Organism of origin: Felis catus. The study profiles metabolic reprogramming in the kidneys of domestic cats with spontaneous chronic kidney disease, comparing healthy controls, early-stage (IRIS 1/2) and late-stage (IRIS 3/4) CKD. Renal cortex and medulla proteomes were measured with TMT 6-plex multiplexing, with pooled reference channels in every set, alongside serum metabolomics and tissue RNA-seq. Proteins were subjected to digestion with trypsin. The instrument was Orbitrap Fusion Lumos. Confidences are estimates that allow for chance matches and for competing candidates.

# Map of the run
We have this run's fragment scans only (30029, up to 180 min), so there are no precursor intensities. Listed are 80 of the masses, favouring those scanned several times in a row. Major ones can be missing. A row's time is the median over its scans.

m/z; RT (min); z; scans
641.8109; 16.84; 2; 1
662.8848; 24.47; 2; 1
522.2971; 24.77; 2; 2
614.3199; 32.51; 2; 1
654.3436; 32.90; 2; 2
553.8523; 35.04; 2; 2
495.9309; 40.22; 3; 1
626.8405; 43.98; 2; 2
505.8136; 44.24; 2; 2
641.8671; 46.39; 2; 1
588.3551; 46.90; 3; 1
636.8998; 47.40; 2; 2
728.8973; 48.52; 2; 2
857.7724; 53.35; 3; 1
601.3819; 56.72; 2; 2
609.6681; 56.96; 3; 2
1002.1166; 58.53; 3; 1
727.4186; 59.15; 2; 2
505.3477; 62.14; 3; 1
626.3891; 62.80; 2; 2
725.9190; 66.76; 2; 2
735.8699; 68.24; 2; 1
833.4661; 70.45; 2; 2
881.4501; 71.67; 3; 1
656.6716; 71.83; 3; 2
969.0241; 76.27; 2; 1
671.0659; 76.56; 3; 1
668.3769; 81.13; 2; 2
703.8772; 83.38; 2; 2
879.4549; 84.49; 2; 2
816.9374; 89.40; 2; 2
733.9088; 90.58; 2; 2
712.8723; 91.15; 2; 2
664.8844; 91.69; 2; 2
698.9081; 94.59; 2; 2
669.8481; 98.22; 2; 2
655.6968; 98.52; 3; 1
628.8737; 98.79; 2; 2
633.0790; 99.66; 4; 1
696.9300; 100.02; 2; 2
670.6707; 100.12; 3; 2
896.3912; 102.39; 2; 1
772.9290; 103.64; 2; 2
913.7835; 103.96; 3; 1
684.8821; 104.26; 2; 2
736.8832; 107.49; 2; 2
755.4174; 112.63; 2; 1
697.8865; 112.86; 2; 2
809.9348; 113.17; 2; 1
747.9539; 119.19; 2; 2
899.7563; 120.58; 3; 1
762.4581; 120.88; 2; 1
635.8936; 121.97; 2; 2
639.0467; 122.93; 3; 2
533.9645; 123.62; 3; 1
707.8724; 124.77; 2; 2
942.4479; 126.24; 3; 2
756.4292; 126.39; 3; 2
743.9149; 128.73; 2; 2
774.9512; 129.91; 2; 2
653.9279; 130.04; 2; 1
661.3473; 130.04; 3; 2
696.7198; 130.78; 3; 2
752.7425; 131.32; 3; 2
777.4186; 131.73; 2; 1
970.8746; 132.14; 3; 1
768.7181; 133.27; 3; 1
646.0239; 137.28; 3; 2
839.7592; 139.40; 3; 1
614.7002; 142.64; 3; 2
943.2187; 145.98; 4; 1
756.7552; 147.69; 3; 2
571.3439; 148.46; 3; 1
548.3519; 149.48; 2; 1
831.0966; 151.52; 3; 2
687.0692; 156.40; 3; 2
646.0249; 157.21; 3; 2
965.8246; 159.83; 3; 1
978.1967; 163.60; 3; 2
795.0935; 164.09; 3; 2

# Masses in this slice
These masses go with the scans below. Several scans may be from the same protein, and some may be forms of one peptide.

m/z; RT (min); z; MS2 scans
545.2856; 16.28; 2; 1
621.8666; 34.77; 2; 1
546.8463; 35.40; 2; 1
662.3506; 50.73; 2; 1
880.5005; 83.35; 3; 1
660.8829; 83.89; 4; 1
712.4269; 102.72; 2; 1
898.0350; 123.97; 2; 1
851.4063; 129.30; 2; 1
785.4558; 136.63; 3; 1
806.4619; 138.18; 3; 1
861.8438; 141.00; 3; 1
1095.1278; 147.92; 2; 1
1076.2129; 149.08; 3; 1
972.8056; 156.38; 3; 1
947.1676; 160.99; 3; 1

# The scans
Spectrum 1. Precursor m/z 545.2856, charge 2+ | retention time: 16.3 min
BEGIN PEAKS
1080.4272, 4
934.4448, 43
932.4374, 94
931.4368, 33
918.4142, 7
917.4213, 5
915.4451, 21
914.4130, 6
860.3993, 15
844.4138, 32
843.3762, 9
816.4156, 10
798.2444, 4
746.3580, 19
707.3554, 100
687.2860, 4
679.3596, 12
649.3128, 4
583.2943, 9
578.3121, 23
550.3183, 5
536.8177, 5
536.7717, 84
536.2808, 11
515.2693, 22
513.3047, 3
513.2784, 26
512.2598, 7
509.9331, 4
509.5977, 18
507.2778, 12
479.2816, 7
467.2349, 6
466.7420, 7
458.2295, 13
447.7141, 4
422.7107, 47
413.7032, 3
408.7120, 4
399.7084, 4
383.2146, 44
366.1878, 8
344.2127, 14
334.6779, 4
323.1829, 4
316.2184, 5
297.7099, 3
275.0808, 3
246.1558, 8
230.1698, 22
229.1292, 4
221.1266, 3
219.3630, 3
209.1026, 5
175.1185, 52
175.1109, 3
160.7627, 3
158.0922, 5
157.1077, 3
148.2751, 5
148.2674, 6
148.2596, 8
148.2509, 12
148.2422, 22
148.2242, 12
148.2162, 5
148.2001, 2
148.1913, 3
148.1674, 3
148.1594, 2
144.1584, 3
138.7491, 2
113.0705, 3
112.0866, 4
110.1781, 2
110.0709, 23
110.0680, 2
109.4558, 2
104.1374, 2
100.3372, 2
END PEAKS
Sequence: [+229.1629]-NYAEHAR
Probability correct: 99%
Fragment matches:
707.36 → b(4)
536.77 → precursor-NH3^2+
175.12 → y(1)
422.71 → b(5)^2+
383.21 → y(3)
844.41 → b(5)
110.07 → H immonium
578.31 → b(3)
230.17 → cleaved tag
915.45 → b(6)
746.36 → y(6)
344.21 → b(1)
458.23 → b(6)^2+
507.28 → b(2)
679.36 → a(4)
536.28 → precursor-H2O^2+
816.42 → a(5)
583.29 → y(5)
366.19 → y(3)-NH3
246.16 → y(2)
512.26 → y(4)
479.28 → a(2)
158.09 → y(1)-NH3
550.32 → a(3)
316.22 → a(1)
209.10 → int(HA)
229.13 → y(2)-NH3
112.09 → R-NH3 immonium
413.70 → b(5)-H2O^2+
157.11 → y(1)-H2O

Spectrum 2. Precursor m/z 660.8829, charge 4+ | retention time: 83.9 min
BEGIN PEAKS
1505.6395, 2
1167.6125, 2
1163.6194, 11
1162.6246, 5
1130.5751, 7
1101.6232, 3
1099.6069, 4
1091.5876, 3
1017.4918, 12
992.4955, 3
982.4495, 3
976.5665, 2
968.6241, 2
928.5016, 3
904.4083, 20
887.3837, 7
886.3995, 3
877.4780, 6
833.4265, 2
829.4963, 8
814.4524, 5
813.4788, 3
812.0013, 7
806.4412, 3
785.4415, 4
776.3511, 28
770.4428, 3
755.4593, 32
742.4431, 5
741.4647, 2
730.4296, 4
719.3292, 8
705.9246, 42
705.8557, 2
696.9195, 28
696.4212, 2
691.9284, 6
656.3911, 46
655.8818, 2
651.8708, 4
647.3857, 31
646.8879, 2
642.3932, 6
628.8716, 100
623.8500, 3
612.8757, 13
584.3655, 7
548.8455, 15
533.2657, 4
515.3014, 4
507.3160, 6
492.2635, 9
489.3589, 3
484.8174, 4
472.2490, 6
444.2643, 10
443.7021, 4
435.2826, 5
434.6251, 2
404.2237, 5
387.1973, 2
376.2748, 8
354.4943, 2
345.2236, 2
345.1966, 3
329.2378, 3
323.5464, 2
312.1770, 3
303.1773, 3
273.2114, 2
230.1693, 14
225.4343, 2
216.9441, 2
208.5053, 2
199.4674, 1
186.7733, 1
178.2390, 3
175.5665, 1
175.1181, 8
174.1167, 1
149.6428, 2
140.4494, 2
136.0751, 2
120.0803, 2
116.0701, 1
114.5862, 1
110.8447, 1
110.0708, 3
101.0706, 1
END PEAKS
Sequence: [+229.1629]-K[+229.1629]NPAVQAGSVVLLQGGEETQR with an M+1 precursor
Probability correct: 90%
Fragment matches:
656.39 → b(9)^2+
705.92 → b(10)^2+
755.46 → b(11)^2+
647.39 → b(9)-H2O^2+
696.92 → b(10)-H2O^2+
776.35 → y(7)
904.41 → y(8)
548.85 → b(6)^2+
230.17 → cleaved tag
612.88 → b(8)^2+
1017.49 → y(9)
719.33 → y(6)
175.12 → y(1)
584.37 → b(7)^2+
812.00 → b(12)^2+
1130.58 → y(10)
887.38 → y(8)-NH3
404.22 → y(3)
435.28 → b(4)^2+
443.70 → y(8)-H2O^2+
484.82 → b(5)^2+
533.27 → y(4)
886.40 → y(8)-H2O
303.18 → y(2)
968.62 → b(5)
387.20 → y(3)-NH3
101.07 → Q immonium

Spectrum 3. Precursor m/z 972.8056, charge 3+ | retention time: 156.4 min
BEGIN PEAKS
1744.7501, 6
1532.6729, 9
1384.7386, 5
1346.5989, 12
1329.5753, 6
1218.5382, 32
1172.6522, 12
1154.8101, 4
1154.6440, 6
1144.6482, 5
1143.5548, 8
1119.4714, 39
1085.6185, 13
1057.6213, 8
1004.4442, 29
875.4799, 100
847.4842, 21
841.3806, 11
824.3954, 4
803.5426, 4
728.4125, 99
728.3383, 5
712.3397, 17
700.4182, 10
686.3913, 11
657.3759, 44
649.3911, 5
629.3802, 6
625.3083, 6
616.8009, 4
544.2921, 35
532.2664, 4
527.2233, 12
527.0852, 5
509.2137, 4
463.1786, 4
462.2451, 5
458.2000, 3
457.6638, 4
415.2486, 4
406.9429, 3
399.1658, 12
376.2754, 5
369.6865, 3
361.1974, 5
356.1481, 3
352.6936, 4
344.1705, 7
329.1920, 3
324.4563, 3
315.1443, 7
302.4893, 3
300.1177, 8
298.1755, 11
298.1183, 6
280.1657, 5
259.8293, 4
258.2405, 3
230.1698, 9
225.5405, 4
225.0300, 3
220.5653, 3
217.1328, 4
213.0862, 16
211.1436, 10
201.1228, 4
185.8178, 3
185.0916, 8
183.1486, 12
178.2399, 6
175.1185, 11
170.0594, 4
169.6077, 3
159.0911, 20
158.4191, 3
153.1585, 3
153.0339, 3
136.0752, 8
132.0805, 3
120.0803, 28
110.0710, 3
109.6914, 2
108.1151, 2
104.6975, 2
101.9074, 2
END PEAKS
Sequence: [+229.1629]-GQELAFPLSPDWQVDYESYTWR
Probability correct: 99%
Fragment matches:
875.48 → b(6)
728.41 → b(5)
657.38 → b(4)
1119.47 → y(8)
544.29 → b(3)
1218.54 → y(9)
1004.44 → y(7)
120.08 → F immonium
847.48 → a(6)
159.09 → W immonium
712.34 → y(5)
213.09 → int(PD)
1085.62 → b(8)
1172.65 → b(9)
183.15 → int(PL-CO)
399.17 → int(PDW)
1346.60 → y(10)
527.22 → int(PDWQ)
298.18 → int(PLS)
175.12 → y(1)
841.38 → y(6)
211.14 → int(PL)
700.42 → a(5)
230.17 → cleaved tag
1532.67 → y(11)
185.09 → int(SP)
1057.62 → a(8)
300.12 → int(SPD)
136.08 → Y immonium
315.14 → int(WQ)
344.17 → y(2)-NH3
1744.75 → y(13)
1154.64 → b(9)-H2O
625.31 → y(4)
1329.58 → y(10)-NH3
629.38 → a(4)
280.17 → int(PLS-H2O)
462.25 → y(3)
361.20 → y(2)
1384.74 → b(11)
1144.65 → a(9)
415.25 → b(2)
201.12 → int(LS)

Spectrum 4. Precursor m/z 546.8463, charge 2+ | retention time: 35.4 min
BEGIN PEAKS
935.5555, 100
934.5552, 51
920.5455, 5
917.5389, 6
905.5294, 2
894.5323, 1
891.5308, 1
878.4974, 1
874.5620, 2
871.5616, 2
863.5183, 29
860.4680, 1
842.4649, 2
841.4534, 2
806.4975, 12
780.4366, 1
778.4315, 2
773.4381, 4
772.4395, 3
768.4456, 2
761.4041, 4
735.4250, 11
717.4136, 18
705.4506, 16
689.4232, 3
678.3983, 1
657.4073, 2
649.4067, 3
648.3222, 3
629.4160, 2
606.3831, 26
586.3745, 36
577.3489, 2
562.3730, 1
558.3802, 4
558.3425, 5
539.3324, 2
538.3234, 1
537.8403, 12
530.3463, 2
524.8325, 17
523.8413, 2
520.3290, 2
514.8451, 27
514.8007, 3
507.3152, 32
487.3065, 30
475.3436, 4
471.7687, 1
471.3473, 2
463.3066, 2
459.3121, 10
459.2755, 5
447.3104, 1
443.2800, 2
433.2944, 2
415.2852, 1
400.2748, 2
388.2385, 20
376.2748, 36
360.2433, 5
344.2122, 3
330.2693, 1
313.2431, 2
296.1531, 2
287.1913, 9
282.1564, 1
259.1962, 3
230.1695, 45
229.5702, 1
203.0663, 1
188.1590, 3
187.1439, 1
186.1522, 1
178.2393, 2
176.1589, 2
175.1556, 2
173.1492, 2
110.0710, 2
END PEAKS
Sequence: none found

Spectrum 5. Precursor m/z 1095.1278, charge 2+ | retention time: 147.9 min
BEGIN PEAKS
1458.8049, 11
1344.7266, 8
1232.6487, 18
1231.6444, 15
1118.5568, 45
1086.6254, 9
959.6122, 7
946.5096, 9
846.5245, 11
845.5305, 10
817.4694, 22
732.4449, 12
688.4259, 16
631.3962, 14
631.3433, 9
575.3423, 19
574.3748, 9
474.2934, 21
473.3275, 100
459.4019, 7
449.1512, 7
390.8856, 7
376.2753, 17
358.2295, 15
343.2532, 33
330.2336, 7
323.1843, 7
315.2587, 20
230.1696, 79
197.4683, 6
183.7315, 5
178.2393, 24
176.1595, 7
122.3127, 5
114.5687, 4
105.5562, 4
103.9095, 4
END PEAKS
Sequence: [+229.1629]-IMTLEEGDIILTGTPK[+229.1629]
Probability correct: 99%
Fragment matches:
473.33 → y(2)
230.17 → cleaved tag
1118.56 → b(8)
343.25 → b(1)
817.47 → b(5)
474.29 → b(2)
315.26 → a(1)
575.34 → b(3)
1232.65 → b(9) isotope
376.28 → y(1)
688.43 → b(4)
1231.64 → b(9)
631.40 → y(4)
732.44 → y(5)
845.53 → y(6)
574.37 → y(3)
946.51 → b(6)
1344.73 → b(10)

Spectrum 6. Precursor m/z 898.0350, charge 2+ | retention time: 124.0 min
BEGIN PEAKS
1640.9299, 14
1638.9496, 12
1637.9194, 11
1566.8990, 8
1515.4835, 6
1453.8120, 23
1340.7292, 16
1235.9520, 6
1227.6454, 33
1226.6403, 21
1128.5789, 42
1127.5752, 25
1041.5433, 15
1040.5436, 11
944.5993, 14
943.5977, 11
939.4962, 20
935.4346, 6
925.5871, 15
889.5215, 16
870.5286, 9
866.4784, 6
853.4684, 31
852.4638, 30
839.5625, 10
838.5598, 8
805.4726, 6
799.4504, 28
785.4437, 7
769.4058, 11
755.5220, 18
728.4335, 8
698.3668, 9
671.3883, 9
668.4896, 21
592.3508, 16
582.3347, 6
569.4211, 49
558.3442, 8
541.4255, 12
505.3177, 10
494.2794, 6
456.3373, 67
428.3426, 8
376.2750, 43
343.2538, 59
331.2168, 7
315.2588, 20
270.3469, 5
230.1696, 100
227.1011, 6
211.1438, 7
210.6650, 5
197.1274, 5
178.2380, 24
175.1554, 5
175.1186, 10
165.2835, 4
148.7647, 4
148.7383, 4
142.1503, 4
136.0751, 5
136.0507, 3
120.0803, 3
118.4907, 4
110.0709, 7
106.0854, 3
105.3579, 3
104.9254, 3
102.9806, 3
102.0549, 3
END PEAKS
Sequence: [+229.1629]-LLIVSTSPYSEK[+229.1629]
Probability correct: 99%
Fragment matches:
230.17 → cleaved tag
456.34 → b(2)
343.25 → b(1)
569.42 → b(3)
376.28 → y(1)
853.47 → y(5) isotope
852.46 → y(5)
1127.58 → y(8)
668.49 → b(4)
1226.64 → y(9)
315.26 → a(1)
939.50 → y(6)
755.52 → b(5)
889.52 → precursor-NH3^2+
592.35 → y(3)
925.59 → b(7)-H2O
541.43 → a(3)
1040.54 → y(7)
943.60 → b(7)
505.32 → y(2)
838.56 → b(6)-H2O
428.34 → a(2)
136.08 → Y immonium
102.05 → E immonium

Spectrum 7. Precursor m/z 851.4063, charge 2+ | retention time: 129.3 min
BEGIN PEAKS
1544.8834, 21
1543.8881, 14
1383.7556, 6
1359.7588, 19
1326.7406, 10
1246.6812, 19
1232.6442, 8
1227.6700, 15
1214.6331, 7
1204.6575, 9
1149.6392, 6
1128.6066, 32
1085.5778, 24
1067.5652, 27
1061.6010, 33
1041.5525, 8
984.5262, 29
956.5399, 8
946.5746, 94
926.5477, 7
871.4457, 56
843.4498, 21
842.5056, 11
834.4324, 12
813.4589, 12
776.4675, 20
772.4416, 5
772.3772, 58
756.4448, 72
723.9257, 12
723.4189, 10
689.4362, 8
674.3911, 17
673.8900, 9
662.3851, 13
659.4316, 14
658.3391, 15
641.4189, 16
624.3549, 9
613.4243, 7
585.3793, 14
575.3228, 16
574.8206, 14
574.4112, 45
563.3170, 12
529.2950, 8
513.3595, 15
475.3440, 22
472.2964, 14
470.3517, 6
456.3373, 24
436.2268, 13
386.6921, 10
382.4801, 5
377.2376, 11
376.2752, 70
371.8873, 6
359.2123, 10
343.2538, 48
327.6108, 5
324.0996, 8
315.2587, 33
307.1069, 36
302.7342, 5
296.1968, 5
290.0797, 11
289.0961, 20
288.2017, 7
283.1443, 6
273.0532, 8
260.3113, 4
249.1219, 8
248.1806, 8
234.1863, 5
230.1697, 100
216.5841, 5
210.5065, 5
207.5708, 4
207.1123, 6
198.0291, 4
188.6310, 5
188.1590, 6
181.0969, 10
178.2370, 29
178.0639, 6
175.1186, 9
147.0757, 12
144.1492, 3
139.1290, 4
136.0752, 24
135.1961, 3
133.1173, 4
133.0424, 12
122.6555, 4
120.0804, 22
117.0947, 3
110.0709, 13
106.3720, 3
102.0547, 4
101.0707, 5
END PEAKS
Sequence: [+229.1629]-GNQENVLTFYC[+57.0215]Q
Probability correct: 99%
Fragment matches:
230.17 → cleaved tag
772.38 → b(5)
871.45 → b(6)
307.11 → y(2)
984.53 → b(7)
1067.57 → b(8)-H2O
136.08 → Y immonium
1085.58 → b(8)
120.08 → F immonium
843.45 → a(6)
289.10 → y(2)-H2O
658.34 → b(4)
147.08 → y(1)
133.04 → C(cam) immonium
290.08 → y(2)-NH3
1204.66 → a(9)
1232.64 → b(9)
956.54 → a(7)
529.30 → b(3)
1214.63 → b(9)-H2O
101.07 → Q immonium
102.05 → E immonium

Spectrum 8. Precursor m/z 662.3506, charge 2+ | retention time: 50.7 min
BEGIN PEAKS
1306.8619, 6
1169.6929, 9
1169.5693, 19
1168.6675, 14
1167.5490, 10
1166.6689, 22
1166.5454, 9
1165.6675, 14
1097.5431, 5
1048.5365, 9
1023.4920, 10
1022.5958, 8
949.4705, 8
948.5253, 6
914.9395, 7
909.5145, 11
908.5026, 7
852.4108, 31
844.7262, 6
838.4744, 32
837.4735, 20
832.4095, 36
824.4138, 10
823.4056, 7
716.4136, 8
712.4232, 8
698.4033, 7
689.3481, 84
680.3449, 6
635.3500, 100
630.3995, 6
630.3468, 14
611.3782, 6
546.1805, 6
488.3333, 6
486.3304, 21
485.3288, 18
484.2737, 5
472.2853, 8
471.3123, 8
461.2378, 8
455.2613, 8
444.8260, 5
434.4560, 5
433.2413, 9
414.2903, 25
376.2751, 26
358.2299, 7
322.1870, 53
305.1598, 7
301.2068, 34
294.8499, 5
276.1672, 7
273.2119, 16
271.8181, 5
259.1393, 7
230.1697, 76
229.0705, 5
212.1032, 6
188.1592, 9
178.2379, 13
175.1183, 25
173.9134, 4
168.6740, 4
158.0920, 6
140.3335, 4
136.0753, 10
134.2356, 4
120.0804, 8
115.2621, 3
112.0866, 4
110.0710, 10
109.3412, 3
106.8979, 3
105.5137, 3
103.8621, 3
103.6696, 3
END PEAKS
Sequence: [+229.1629]-AC[+57.0215]LDYPVTR
Probability correct: 99%
Fragment matches:
635.35 → y(5)
689.35 → b(4)
230.17 → cleaved tag
301.21 → b(1)
852.41 → b(5)
175.12 → y(1)
273.21 → a(1)
824.41 → a(5)
1023.49 → y(8)
136.08 → Y immonium
433.24 → a(2)
1048.54 → b(7)
472.29 → y(4)
461.24 → b(2)
949.47 → b(6)
455.26 → y(4)-NH3
276.17 → y(2)
259.14 → y(2)-NH3
158.09 → y(1)-NH3
112.09 → R-NH3 immonium

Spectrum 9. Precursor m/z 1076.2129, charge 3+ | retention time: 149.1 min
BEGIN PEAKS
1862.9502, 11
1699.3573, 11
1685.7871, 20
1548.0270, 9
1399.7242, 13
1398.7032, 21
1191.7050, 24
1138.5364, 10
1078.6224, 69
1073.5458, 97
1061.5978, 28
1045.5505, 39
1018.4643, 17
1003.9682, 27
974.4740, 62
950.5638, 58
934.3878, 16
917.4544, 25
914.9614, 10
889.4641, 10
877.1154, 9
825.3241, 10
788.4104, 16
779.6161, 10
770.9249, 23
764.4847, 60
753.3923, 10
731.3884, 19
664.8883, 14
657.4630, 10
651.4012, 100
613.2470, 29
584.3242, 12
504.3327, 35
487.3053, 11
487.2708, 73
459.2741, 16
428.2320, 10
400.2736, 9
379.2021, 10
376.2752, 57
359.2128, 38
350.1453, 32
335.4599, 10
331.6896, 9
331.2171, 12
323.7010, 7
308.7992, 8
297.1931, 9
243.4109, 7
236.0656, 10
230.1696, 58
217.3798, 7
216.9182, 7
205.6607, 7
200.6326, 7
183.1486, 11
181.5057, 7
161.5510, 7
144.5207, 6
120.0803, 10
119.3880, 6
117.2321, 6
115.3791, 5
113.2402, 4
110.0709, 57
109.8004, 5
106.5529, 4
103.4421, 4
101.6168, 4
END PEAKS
Sequence: [+229.1629]-EQPFGEGVPLDGDDPDHIQWIFQK[+229.1629] with an M+1 precursor
Probability correct: 99%
Fragment matches:
651.40 → y(3)
1073.55 → b(8)
487.27 → b(2)
1078.62 → y(6)
974.47 → b(7)
764.48 → y(4)
950.56 → y(5)
230.17 → cleaved tag
110.07 → H immonium
376.28 → y(1)
1045.55 → a(8)
359.21 → b(1)
504.33 → y(2)
350.15 → int(PDH)
613.25 → int(PLDGDD)
1061.60 → y(6)-NH3
917.45 → b(6)
1191.71 → y(7)
770.92 → y(10)^2+
1398.70 → b(11)
1685.79 → b(14)
731.39 → b(4)
459.27 → a(2)
788.41 → b(5)
664.89 → y(8)^2+
584.32 → b(3)
331.22 → a(1)
487.31 → y(2)-NH3
1138.54 → b(19)^2+
889.46 → a(6)
120.08 → F immonium

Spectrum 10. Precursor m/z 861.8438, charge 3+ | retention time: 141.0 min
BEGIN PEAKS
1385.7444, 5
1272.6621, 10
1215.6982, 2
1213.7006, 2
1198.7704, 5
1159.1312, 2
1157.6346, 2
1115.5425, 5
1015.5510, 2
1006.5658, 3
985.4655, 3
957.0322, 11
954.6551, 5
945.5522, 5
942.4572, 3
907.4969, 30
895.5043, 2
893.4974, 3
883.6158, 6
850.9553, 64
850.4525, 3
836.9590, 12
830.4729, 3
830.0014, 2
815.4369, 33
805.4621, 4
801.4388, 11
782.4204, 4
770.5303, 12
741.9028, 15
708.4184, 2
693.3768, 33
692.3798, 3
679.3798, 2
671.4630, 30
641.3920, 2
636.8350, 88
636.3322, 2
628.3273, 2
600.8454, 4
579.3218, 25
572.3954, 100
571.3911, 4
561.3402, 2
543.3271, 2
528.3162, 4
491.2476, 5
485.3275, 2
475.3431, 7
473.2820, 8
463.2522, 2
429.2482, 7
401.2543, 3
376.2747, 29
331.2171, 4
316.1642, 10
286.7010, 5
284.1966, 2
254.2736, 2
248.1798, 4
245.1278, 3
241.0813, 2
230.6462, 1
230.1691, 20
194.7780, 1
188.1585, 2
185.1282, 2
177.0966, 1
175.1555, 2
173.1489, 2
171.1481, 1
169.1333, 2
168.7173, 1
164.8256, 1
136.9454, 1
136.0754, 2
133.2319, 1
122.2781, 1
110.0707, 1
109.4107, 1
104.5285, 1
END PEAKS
Sequence: [+229.1629]-TC[+57.0215]PK[+229.1629]PDDLPFAIVVPVK[+229.1629]
Probability correct: 99%
Fragment matches:
572.40 → y(3)
636.84 → b(7)^2+
850.96 → b(11)^2+
693.38 → b(8)^2+
815.44 → b(10)^2+
671.46 → y(4)
907.50 → b(12)^2+
376.27 → y(1)
579.32 → b(6)^2+
230.17 → cleaved tag
741.90 → b(9)^2+
770.53 → y(5)
957.03 → b(13)^2+
1272.66 → b(7)
316.16 → int(PFA)
473.28 → b(4)^2+
475.34 → y(2)
429.25 → int(LPFA)
883.62 → y(6)
1385.74 → b(8)
491.25 → b(2)
286.70 → y(3)^2+
945.55 → b(4)
954.66 → y(7)
1198.77 → y(9)
528.32 → int(PFAIV)
331.22 → b(1)
782.42 → int(PK[+229.1629]PDD)
1006.57 → b(14)^2+
245.13 → int(PF)
284.20 → int(AIV)
628.33 → b(7)-NH3^2+
1157.63 → b(6)
895.50 → int(PK[+229.1629]PDDL)
463.25 → a(2)
185.13 → int(AI)

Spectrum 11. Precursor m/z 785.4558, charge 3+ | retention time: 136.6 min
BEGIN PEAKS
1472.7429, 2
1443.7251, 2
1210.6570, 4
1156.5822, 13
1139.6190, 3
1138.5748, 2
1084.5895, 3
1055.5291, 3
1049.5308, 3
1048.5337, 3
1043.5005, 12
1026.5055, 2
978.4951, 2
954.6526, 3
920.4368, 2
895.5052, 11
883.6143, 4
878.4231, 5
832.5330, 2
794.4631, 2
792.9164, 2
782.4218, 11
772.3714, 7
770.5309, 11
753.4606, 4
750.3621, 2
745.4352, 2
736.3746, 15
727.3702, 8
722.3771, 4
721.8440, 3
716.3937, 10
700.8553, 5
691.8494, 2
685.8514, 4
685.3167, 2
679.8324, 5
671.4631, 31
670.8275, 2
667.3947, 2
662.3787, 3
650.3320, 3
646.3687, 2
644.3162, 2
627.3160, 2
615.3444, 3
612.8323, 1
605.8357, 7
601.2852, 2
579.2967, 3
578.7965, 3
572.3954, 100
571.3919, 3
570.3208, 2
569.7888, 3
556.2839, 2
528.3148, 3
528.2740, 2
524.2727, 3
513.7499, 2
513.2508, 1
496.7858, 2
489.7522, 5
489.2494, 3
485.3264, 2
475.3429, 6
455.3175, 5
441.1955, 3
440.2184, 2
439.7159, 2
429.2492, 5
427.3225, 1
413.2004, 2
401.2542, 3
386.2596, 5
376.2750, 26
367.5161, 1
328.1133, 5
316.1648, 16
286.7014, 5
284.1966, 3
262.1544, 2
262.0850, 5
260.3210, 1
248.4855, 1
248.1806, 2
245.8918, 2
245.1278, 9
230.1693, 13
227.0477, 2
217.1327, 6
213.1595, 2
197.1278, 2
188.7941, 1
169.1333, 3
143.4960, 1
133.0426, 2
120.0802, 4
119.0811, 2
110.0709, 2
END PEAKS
Compared with scan 10, the neutral mass is about 229.16 Da lighter. Shared peaks include that scan's y(1), y(2), y(3), y(3)^2+, y(4), y(5), y(6) and y(7). Moved by the same mass, divided by the ion's charge: that scan's b(2) to 262.09, b(4) to 716.39, b(7) to 1043.50, b(8) to 1156.58, b(8)^2+ to 578.80.
Sequence: TC[+57.0215]PK[+229.1629]PDDLPFAIVVPVK[+229.1629]
Probability correct: 99%
Fragment matches:
572.40 → y(3)
671.46 → y(4)
376.28 → y(1)
316.16 → int(PFA)
736.37 → b(11)^2+
1156.58 → b(8)
230.17 → cleaved tag
1043.50 → b(7)
770.53 → y(5)
782.42 → int(PK[+229.1629]PDD)
895.51 → int(PK[+229.1629]PDDL)
716.39 → b(4)
245.13 → int(PF)
727.37 → b(11)-H2O^2+
475.34 → y(2)
217.13 → int(PF-CO)
455.32 → int(PK[+229.1629])
328.11 → int(PDD)
429.25 → int(LPFA)
262.09 → b(2)
700.86 → b(10)^2+
286.70 → y(3)^2+
120.08 → F immonium
883.61 → y(6)
615.34 → int(C[+57.0215]PK[+229.1629])
579.30 → b(8)^2+ isotope
954.65 → y(7)
578.80 → b(8)^2+
284.20 → int(AIV)
441.20 → int(PDDL)
169.13 → int(VP-CO)
528.31 → int(PFAIV)
569.79 → b(8)-H2O^2+
667.39 → int(PK[+229.1629]PD)
197.13 → int(VP)
627.32 → b(9)^2+
691.85 → b(10)-H2O^2+
1138.57 → b(8)-H2O
213.16 → int(IV)
792.92 → b(12)^2+
685.32 → int(PDDLPF)
133.04 → C(cam) immonium
513.75 → b(7)-H2O^2+ isotope
427.32 → int(PK[+229.1629]-CO)
513.25 → b(7)-H2O^2+

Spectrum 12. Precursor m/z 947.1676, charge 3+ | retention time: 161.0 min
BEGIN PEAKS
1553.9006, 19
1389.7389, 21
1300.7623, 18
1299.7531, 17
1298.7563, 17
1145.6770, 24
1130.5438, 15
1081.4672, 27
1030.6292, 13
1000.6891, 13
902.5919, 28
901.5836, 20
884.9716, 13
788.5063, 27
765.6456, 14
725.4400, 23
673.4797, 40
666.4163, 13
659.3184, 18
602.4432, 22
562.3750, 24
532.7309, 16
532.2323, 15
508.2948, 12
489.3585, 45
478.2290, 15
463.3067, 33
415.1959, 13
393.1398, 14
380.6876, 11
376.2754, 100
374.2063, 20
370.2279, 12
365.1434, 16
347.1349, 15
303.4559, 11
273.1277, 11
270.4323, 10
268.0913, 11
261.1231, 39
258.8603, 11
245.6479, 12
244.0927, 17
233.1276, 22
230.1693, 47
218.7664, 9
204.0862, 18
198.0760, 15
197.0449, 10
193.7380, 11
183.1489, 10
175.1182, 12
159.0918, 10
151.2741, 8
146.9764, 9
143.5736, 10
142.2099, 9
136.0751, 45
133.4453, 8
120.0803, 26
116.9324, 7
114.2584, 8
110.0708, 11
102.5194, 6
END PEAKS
Sequence: [+229.1629]-QEGDTSSM[+15.9949]IFSIPYIISYVSK[+229.1629]
Probability correct: 90%
Fragment matches:
376.28 → y(1)
230.17 → cleaved tag
136.08 → Y immonium
463.31 → y(2)
1081.47 → b(8)
120.08 → F immonium
562.38 → y(3)
725.44 → y(4)
374.21 → int(IPY)
1300.76 → y(9) 2nd isotope
659.32 → b(4)
1299.75 → y(9) isotope
1298.76 → y(9)

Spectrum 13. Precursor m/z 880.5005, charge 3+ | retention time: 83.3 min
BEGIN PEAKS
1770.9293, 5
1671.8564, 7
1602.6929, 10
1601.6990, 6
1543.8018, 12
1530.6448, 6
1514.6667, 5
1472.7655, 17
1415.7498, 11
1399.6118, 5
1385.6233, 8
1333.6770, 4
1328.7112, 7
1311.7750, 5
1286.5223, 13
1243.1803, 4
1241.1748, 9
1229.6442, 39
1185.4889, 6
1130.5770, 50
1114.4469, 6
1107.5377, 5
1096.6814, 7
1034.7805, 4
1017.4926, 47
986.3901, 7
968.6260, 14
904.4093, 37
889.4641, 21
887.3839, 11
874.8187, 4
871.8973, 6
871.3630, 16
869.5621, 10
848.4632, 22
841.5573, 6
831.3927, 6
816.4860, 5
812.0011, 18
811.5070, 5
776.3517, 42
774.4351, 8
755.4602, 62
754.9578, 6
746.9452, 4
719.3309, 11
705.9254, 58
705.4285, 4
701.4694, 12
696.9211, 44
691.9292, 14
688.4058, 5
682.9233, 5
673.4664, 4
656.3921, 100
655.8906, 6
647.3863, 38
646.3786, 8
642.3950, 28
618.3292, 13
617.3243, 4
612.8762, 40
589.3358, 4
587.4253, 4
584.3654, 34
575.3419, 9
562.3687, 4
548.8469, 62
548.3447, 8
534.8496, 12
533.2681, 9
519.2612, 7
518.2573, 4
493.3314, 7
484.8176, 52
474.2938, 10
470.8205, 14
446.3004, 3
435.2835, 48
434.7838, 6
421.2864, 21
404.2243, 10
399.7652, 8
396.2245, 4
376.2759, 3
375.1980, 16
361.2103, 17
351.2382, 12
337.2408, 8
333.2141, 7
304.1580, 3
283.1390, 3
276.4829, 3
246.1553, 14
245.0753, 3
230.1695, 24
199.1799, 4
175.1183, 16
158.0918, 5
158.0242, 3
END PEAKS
Sequence: [+229.1629]-K[+229.1629]NPAVQAGSVVLLQGGEETQR
Probability correct: 99%
Fragment matches:
656.39 → b(9)^2+
548.85 → b(6)^2+
755.46 → b(11)^2+
705.93 → b(10)^2+
484.82 → b(5)^2+
1130.58 → y(10)
435.28 → b(4)^2+
1017.49 → y(9)
696.92 → b(10)-H2O^2+
776.35 → y(7)
612.88 → b(8)^2+
1229.64 → y(11)
647.39 → b(9)-H2O^2+
904.41 → y(8)
584.37 → b(7)^2+
230.17 → cleaved tag
812.00 → b(12)^2+
1472.77 → y(14)
175.12 → y(1)
968.63 → b(5)
351.24 → b(2)^2+
701.47 → b(2)
1543.80 → y(15)
887.38 → y(8)-NH3
1415.75 → y(13)
719.33 → y(6)
404.22 → y(3)
869.56 → b(4)
533.27 → y(4)
399.77 → b(3)^2+
1671.86 → y(16)
1096.68 → b(6)
1328.71 → y(12)
158.09 → y(1)-NH3
1311.78 → b(9)
1770.93 → y(17)
587.43 → b(1)
746.95 → b(11)-NH3^2+
874.82 → precursor-NH3^3+
396.22 → int(PAVQ)
283.14 → int(NPA)
Probable second peptide in the scan: [+229.1629]-MLTAQDMSYDEAR [z=2] - y(2) 246.16, y(3) 375.20, b(2) 474.29, b(3) 575.34, b(4) 646.38, b(5) 774.44, y(7) 871.36, b(6) 889.46, y(8) 986.39, b(8) 1107.54, y(9) 1114.45, y(10) 1185.49, y(11) 1286.52, b(10) 1385.62, y(12) 1399.61, b(11) 1514.67

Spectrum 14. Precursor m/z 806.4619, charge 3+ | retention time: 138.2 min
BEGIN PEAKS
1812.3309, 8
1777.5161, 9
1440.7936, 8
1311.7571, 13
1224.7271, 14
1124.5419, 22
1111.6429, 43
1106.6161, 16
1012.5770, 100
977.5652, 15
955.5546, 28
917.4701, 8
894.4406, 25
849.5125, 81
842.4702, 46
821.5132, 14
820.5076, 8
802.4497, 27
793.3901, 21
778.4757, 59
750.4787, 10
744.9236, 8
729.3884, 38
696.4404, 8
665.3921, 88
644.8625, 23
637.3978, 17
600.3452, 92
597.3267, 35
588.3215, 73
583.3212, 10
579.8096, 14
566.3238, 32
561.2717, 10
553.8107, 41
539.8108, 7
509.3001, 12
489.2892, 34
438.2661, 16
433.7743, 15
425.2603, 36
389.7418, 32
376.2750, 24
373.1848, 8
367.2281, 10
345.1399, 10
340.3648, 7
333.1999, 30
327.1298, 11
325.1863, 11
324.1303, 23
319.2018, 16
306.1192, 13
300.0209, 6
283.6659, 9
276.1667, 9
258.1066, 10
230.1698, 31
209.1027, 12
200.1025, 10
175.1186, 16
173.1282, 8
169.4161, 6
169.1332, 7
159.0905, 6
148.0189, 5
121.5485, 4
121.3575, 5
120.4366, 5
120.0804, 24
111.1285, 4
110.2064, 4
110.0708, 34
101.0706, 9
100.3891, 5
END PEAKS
Sequence: [+229.1629]-HAAGVLAQESLVGLLEPINTR
Probability correct: 99%
Fragment matches:
1012.58 → y(9)
600.35 → y(5)
665.39 → b(5)
849.51 → b(7)
588.32 → b(10)-H2O^2+
778.48 → b(6)
842.47 → y(7)
1111.64 → y(10)
553.81 → b(9)^2+
729.39 → y(6)
425.26 → b(7)^2+
597.33 → b(10)^2+
110.07 → H immonium
489.29 → b(8)^2+
389.74 → b(6)^2+
566.32 → b(4)
230.17 → cleaved tag
333.20 → b(5)^2+
955.55 → y(8)
644.86 → b(11)-H2O^2+
637.40 → a(5)
175.12 → y(1)
438.27 → b(2)
1106.62 → b(9)
977.57 → b(8)
821.51 → a(7)
1224.73 → y(11)
1311.76 → y(12)
509.30 → b(3)
325.19 → int(PIN)
327.13 → int(QES-H2O)
583.32 → y(5)-NH3
345.14 → int(QES)
367.23 → b(1)
200.10 → int(AQ)
750.48 → a(6)
258.11 → int(QE)
283.67 → b(4)^2+
276.17 → y(2)
101.07 → Q immonium
373.18 → y(3)-NH3
1440.79 → y(13)

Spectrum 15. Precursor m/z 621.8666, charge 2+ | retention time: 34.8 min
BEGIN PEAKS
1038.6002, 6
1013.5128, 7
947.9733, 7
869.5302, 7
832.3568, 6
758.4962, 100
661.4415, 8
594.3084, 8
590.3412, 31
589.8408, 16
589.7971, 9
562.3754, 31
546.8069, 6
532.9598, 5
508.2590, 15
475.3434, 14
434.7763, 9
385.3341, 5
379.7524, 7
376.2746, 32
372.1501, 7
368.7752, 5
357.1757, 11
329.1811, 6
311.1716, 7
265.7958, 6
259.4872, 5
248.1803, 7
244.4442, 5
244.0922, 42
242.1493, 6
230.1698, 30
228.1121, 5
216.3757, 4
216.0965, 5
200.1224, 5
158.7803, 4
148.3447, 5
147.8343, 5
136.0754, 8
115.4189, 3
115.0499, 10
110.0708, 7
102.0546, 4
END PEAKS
Sequence: GGEIQPVSVK[+229.1629]
Probability correct: 99%
Fragment matches:
758.50 → y(5)
244.09 → b(3)
376.27 → y(1)
562.38 → y(3)
230.17 → cleaved tag
475.34 → y(2)
357.18 → b(4)
115.05 → b(2)
434.78 → y(6)-H2O^2+
661.44 → y(4)
869.53 → y(6)-NH3
379.75 → y(5)^2+
242.15 → int(IQ)
329.18 → a(4)
216.10 → a(3)
102.05 → E immonium

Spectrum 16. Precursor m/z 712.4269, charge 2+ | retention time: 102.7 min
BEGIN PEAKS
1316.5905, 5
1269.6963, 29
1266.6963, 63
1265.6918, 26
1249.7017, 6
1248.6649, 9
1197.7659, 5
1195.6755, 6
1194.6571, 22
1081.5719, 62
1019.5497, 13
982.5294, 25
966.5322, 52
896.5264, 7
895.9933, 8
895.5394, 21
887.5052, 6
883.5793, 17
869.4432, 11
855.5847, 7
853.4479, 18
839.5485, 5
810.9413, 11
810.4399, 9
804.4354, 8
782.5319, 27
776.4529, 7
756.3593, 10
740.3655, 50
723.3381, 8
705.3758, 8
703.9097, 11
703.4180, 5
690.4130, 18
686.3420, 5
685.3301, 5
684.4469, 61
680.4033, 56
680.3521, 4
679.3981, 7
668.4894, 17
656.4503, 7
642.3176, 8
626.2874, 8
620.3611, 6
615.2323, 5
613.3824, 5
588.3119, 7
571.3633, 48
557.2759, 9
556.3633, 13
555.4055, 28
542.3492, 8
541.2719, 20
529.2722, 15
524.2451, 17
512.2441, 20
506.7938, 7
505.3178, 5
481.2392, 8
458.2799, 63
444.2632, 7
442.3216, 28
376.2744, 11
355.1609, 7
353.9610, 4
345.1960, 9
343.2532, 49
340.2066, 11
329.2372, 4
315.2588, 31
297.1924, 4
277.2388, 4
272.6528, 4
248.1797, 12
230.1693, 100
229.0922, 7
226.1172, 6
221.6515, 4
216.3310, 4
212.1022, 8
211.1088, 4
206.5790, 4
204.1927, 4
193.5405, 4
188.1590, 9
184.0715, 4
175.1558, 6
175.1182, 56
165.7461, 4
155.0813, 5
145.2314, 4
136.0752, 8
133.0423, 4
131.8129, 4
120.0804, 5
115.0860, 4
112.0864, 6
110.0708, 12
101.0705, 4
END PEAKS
Sequence: [+229.1629]-LVLINTPPGDR
Probability correct: 99%
Fragment matches:
230.17 → cleaved tag
175.12 → y(1)
343.25 → b(1)
315.26 → a(1)
555.41 → b(3)
442.32 → b(2)
782.53 → b(5)
982.53 → y(9)
541.27 → y(5)
524.25 → y(5)-NH3
883.58 → b(6)
668.49 → b(4)
703.91 → precursor-NH3^2+
869.44 → y(8)
756.36 → y(7)
642.32 → y(6)
855.58 → a(6)
112.09 → R-NH3 immonium
703.42 → precursor-H2O^2+
Probable second peptide in the scan: [+229.1629]-IDIIPNPQER [z=2] - b(2) 458.28, y(4) 529.27, b(3) 571.36, b(4) 684.45, y(6) 740.37, y(7) 853.45, b(6) 895.54, y(8) 966.53, b(9) 1249.70

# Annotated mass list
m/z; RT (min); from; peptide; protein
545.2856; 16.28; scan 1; [+229.1629]-NYAEHAR; FAHD1
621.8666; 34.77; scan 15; GGEIQPVSVK[+229.1629]; 10 kDa heat shock protein, mitochondrial (A0ABI7YC17)
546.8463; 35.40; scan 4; no label; -
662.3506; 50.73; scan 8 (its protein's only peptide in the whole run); [+229.1629]-AC[+57.0215]LDYPVTR; TAFA3 (rests on one peptide)
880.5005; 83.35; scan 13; [+229.1629]-K[+229.1629]NPAVQAGSVVLLQGGEETQR; PEPD
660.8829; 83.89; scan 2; [+229.1629]-K[+229.1629]NPAVQAGSVVLLQGGEETQR with an M+1 precursor; PEPD
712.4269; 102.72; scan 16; [+229.1629]-LVLINTPPGDR; HYI
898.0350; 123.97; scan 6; [+229.1629]-LLIVSTSPYSEK[+229.1629]; RUVBL2
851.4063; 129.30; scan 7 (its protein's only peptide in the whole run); [+229.1629]-GNQENVLTFYC[+57.0215]Q; SLC12A3 (rests on one peptide)
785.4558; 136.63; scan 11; TC[+57.0215]PK[+229.1629]PDDLPFAIVVPVK[+229.1629]; APOH
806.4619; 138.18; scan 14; [+229.1629]-HAAGVLAQESLVGLLEPINTR; HYI
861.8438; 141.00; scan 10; [+229.1629]-TC[+57.0215]PK[+229.1629]PDDLPFAIVVPVK[+229.1629]; APOH
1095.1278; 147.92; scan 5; [+229.1629]-IMTLEEGDIILTGTPK[+229.1629]; FAHD1
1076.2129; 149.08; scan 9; [+229.1629]-EQPFGEGVPLDGDDPDHIQWIFQK[+229.1629] with an M+1 precursor; UBA3
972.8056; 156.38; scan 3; [+229.1629]-GQELAFPLSPDWQVDYESYTWR; Elongation factor 1-gamma (A0ABI8ARM0)
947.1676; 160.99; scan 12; [+229.1629]-QEGDTSSM[+15.9949]IFSIPYIISYVSK[+229.1629]; FAHD1

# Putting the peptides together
- Scans 1, 5 and 12: 3 peptides of Oxaloacetate tautomerase FAHD1, mitochondrial (FAHD1, A0ABI7WB50). These scans cover residues 23-29 and 155-191 of its 221 residues.
- Scans 14 and 16: 2 peptides of Hydroxypyruvate isomerase (putative) (HYI, A0ABI8AF89). These scans cover residues 59-69 and 221-241 of its 363 residues.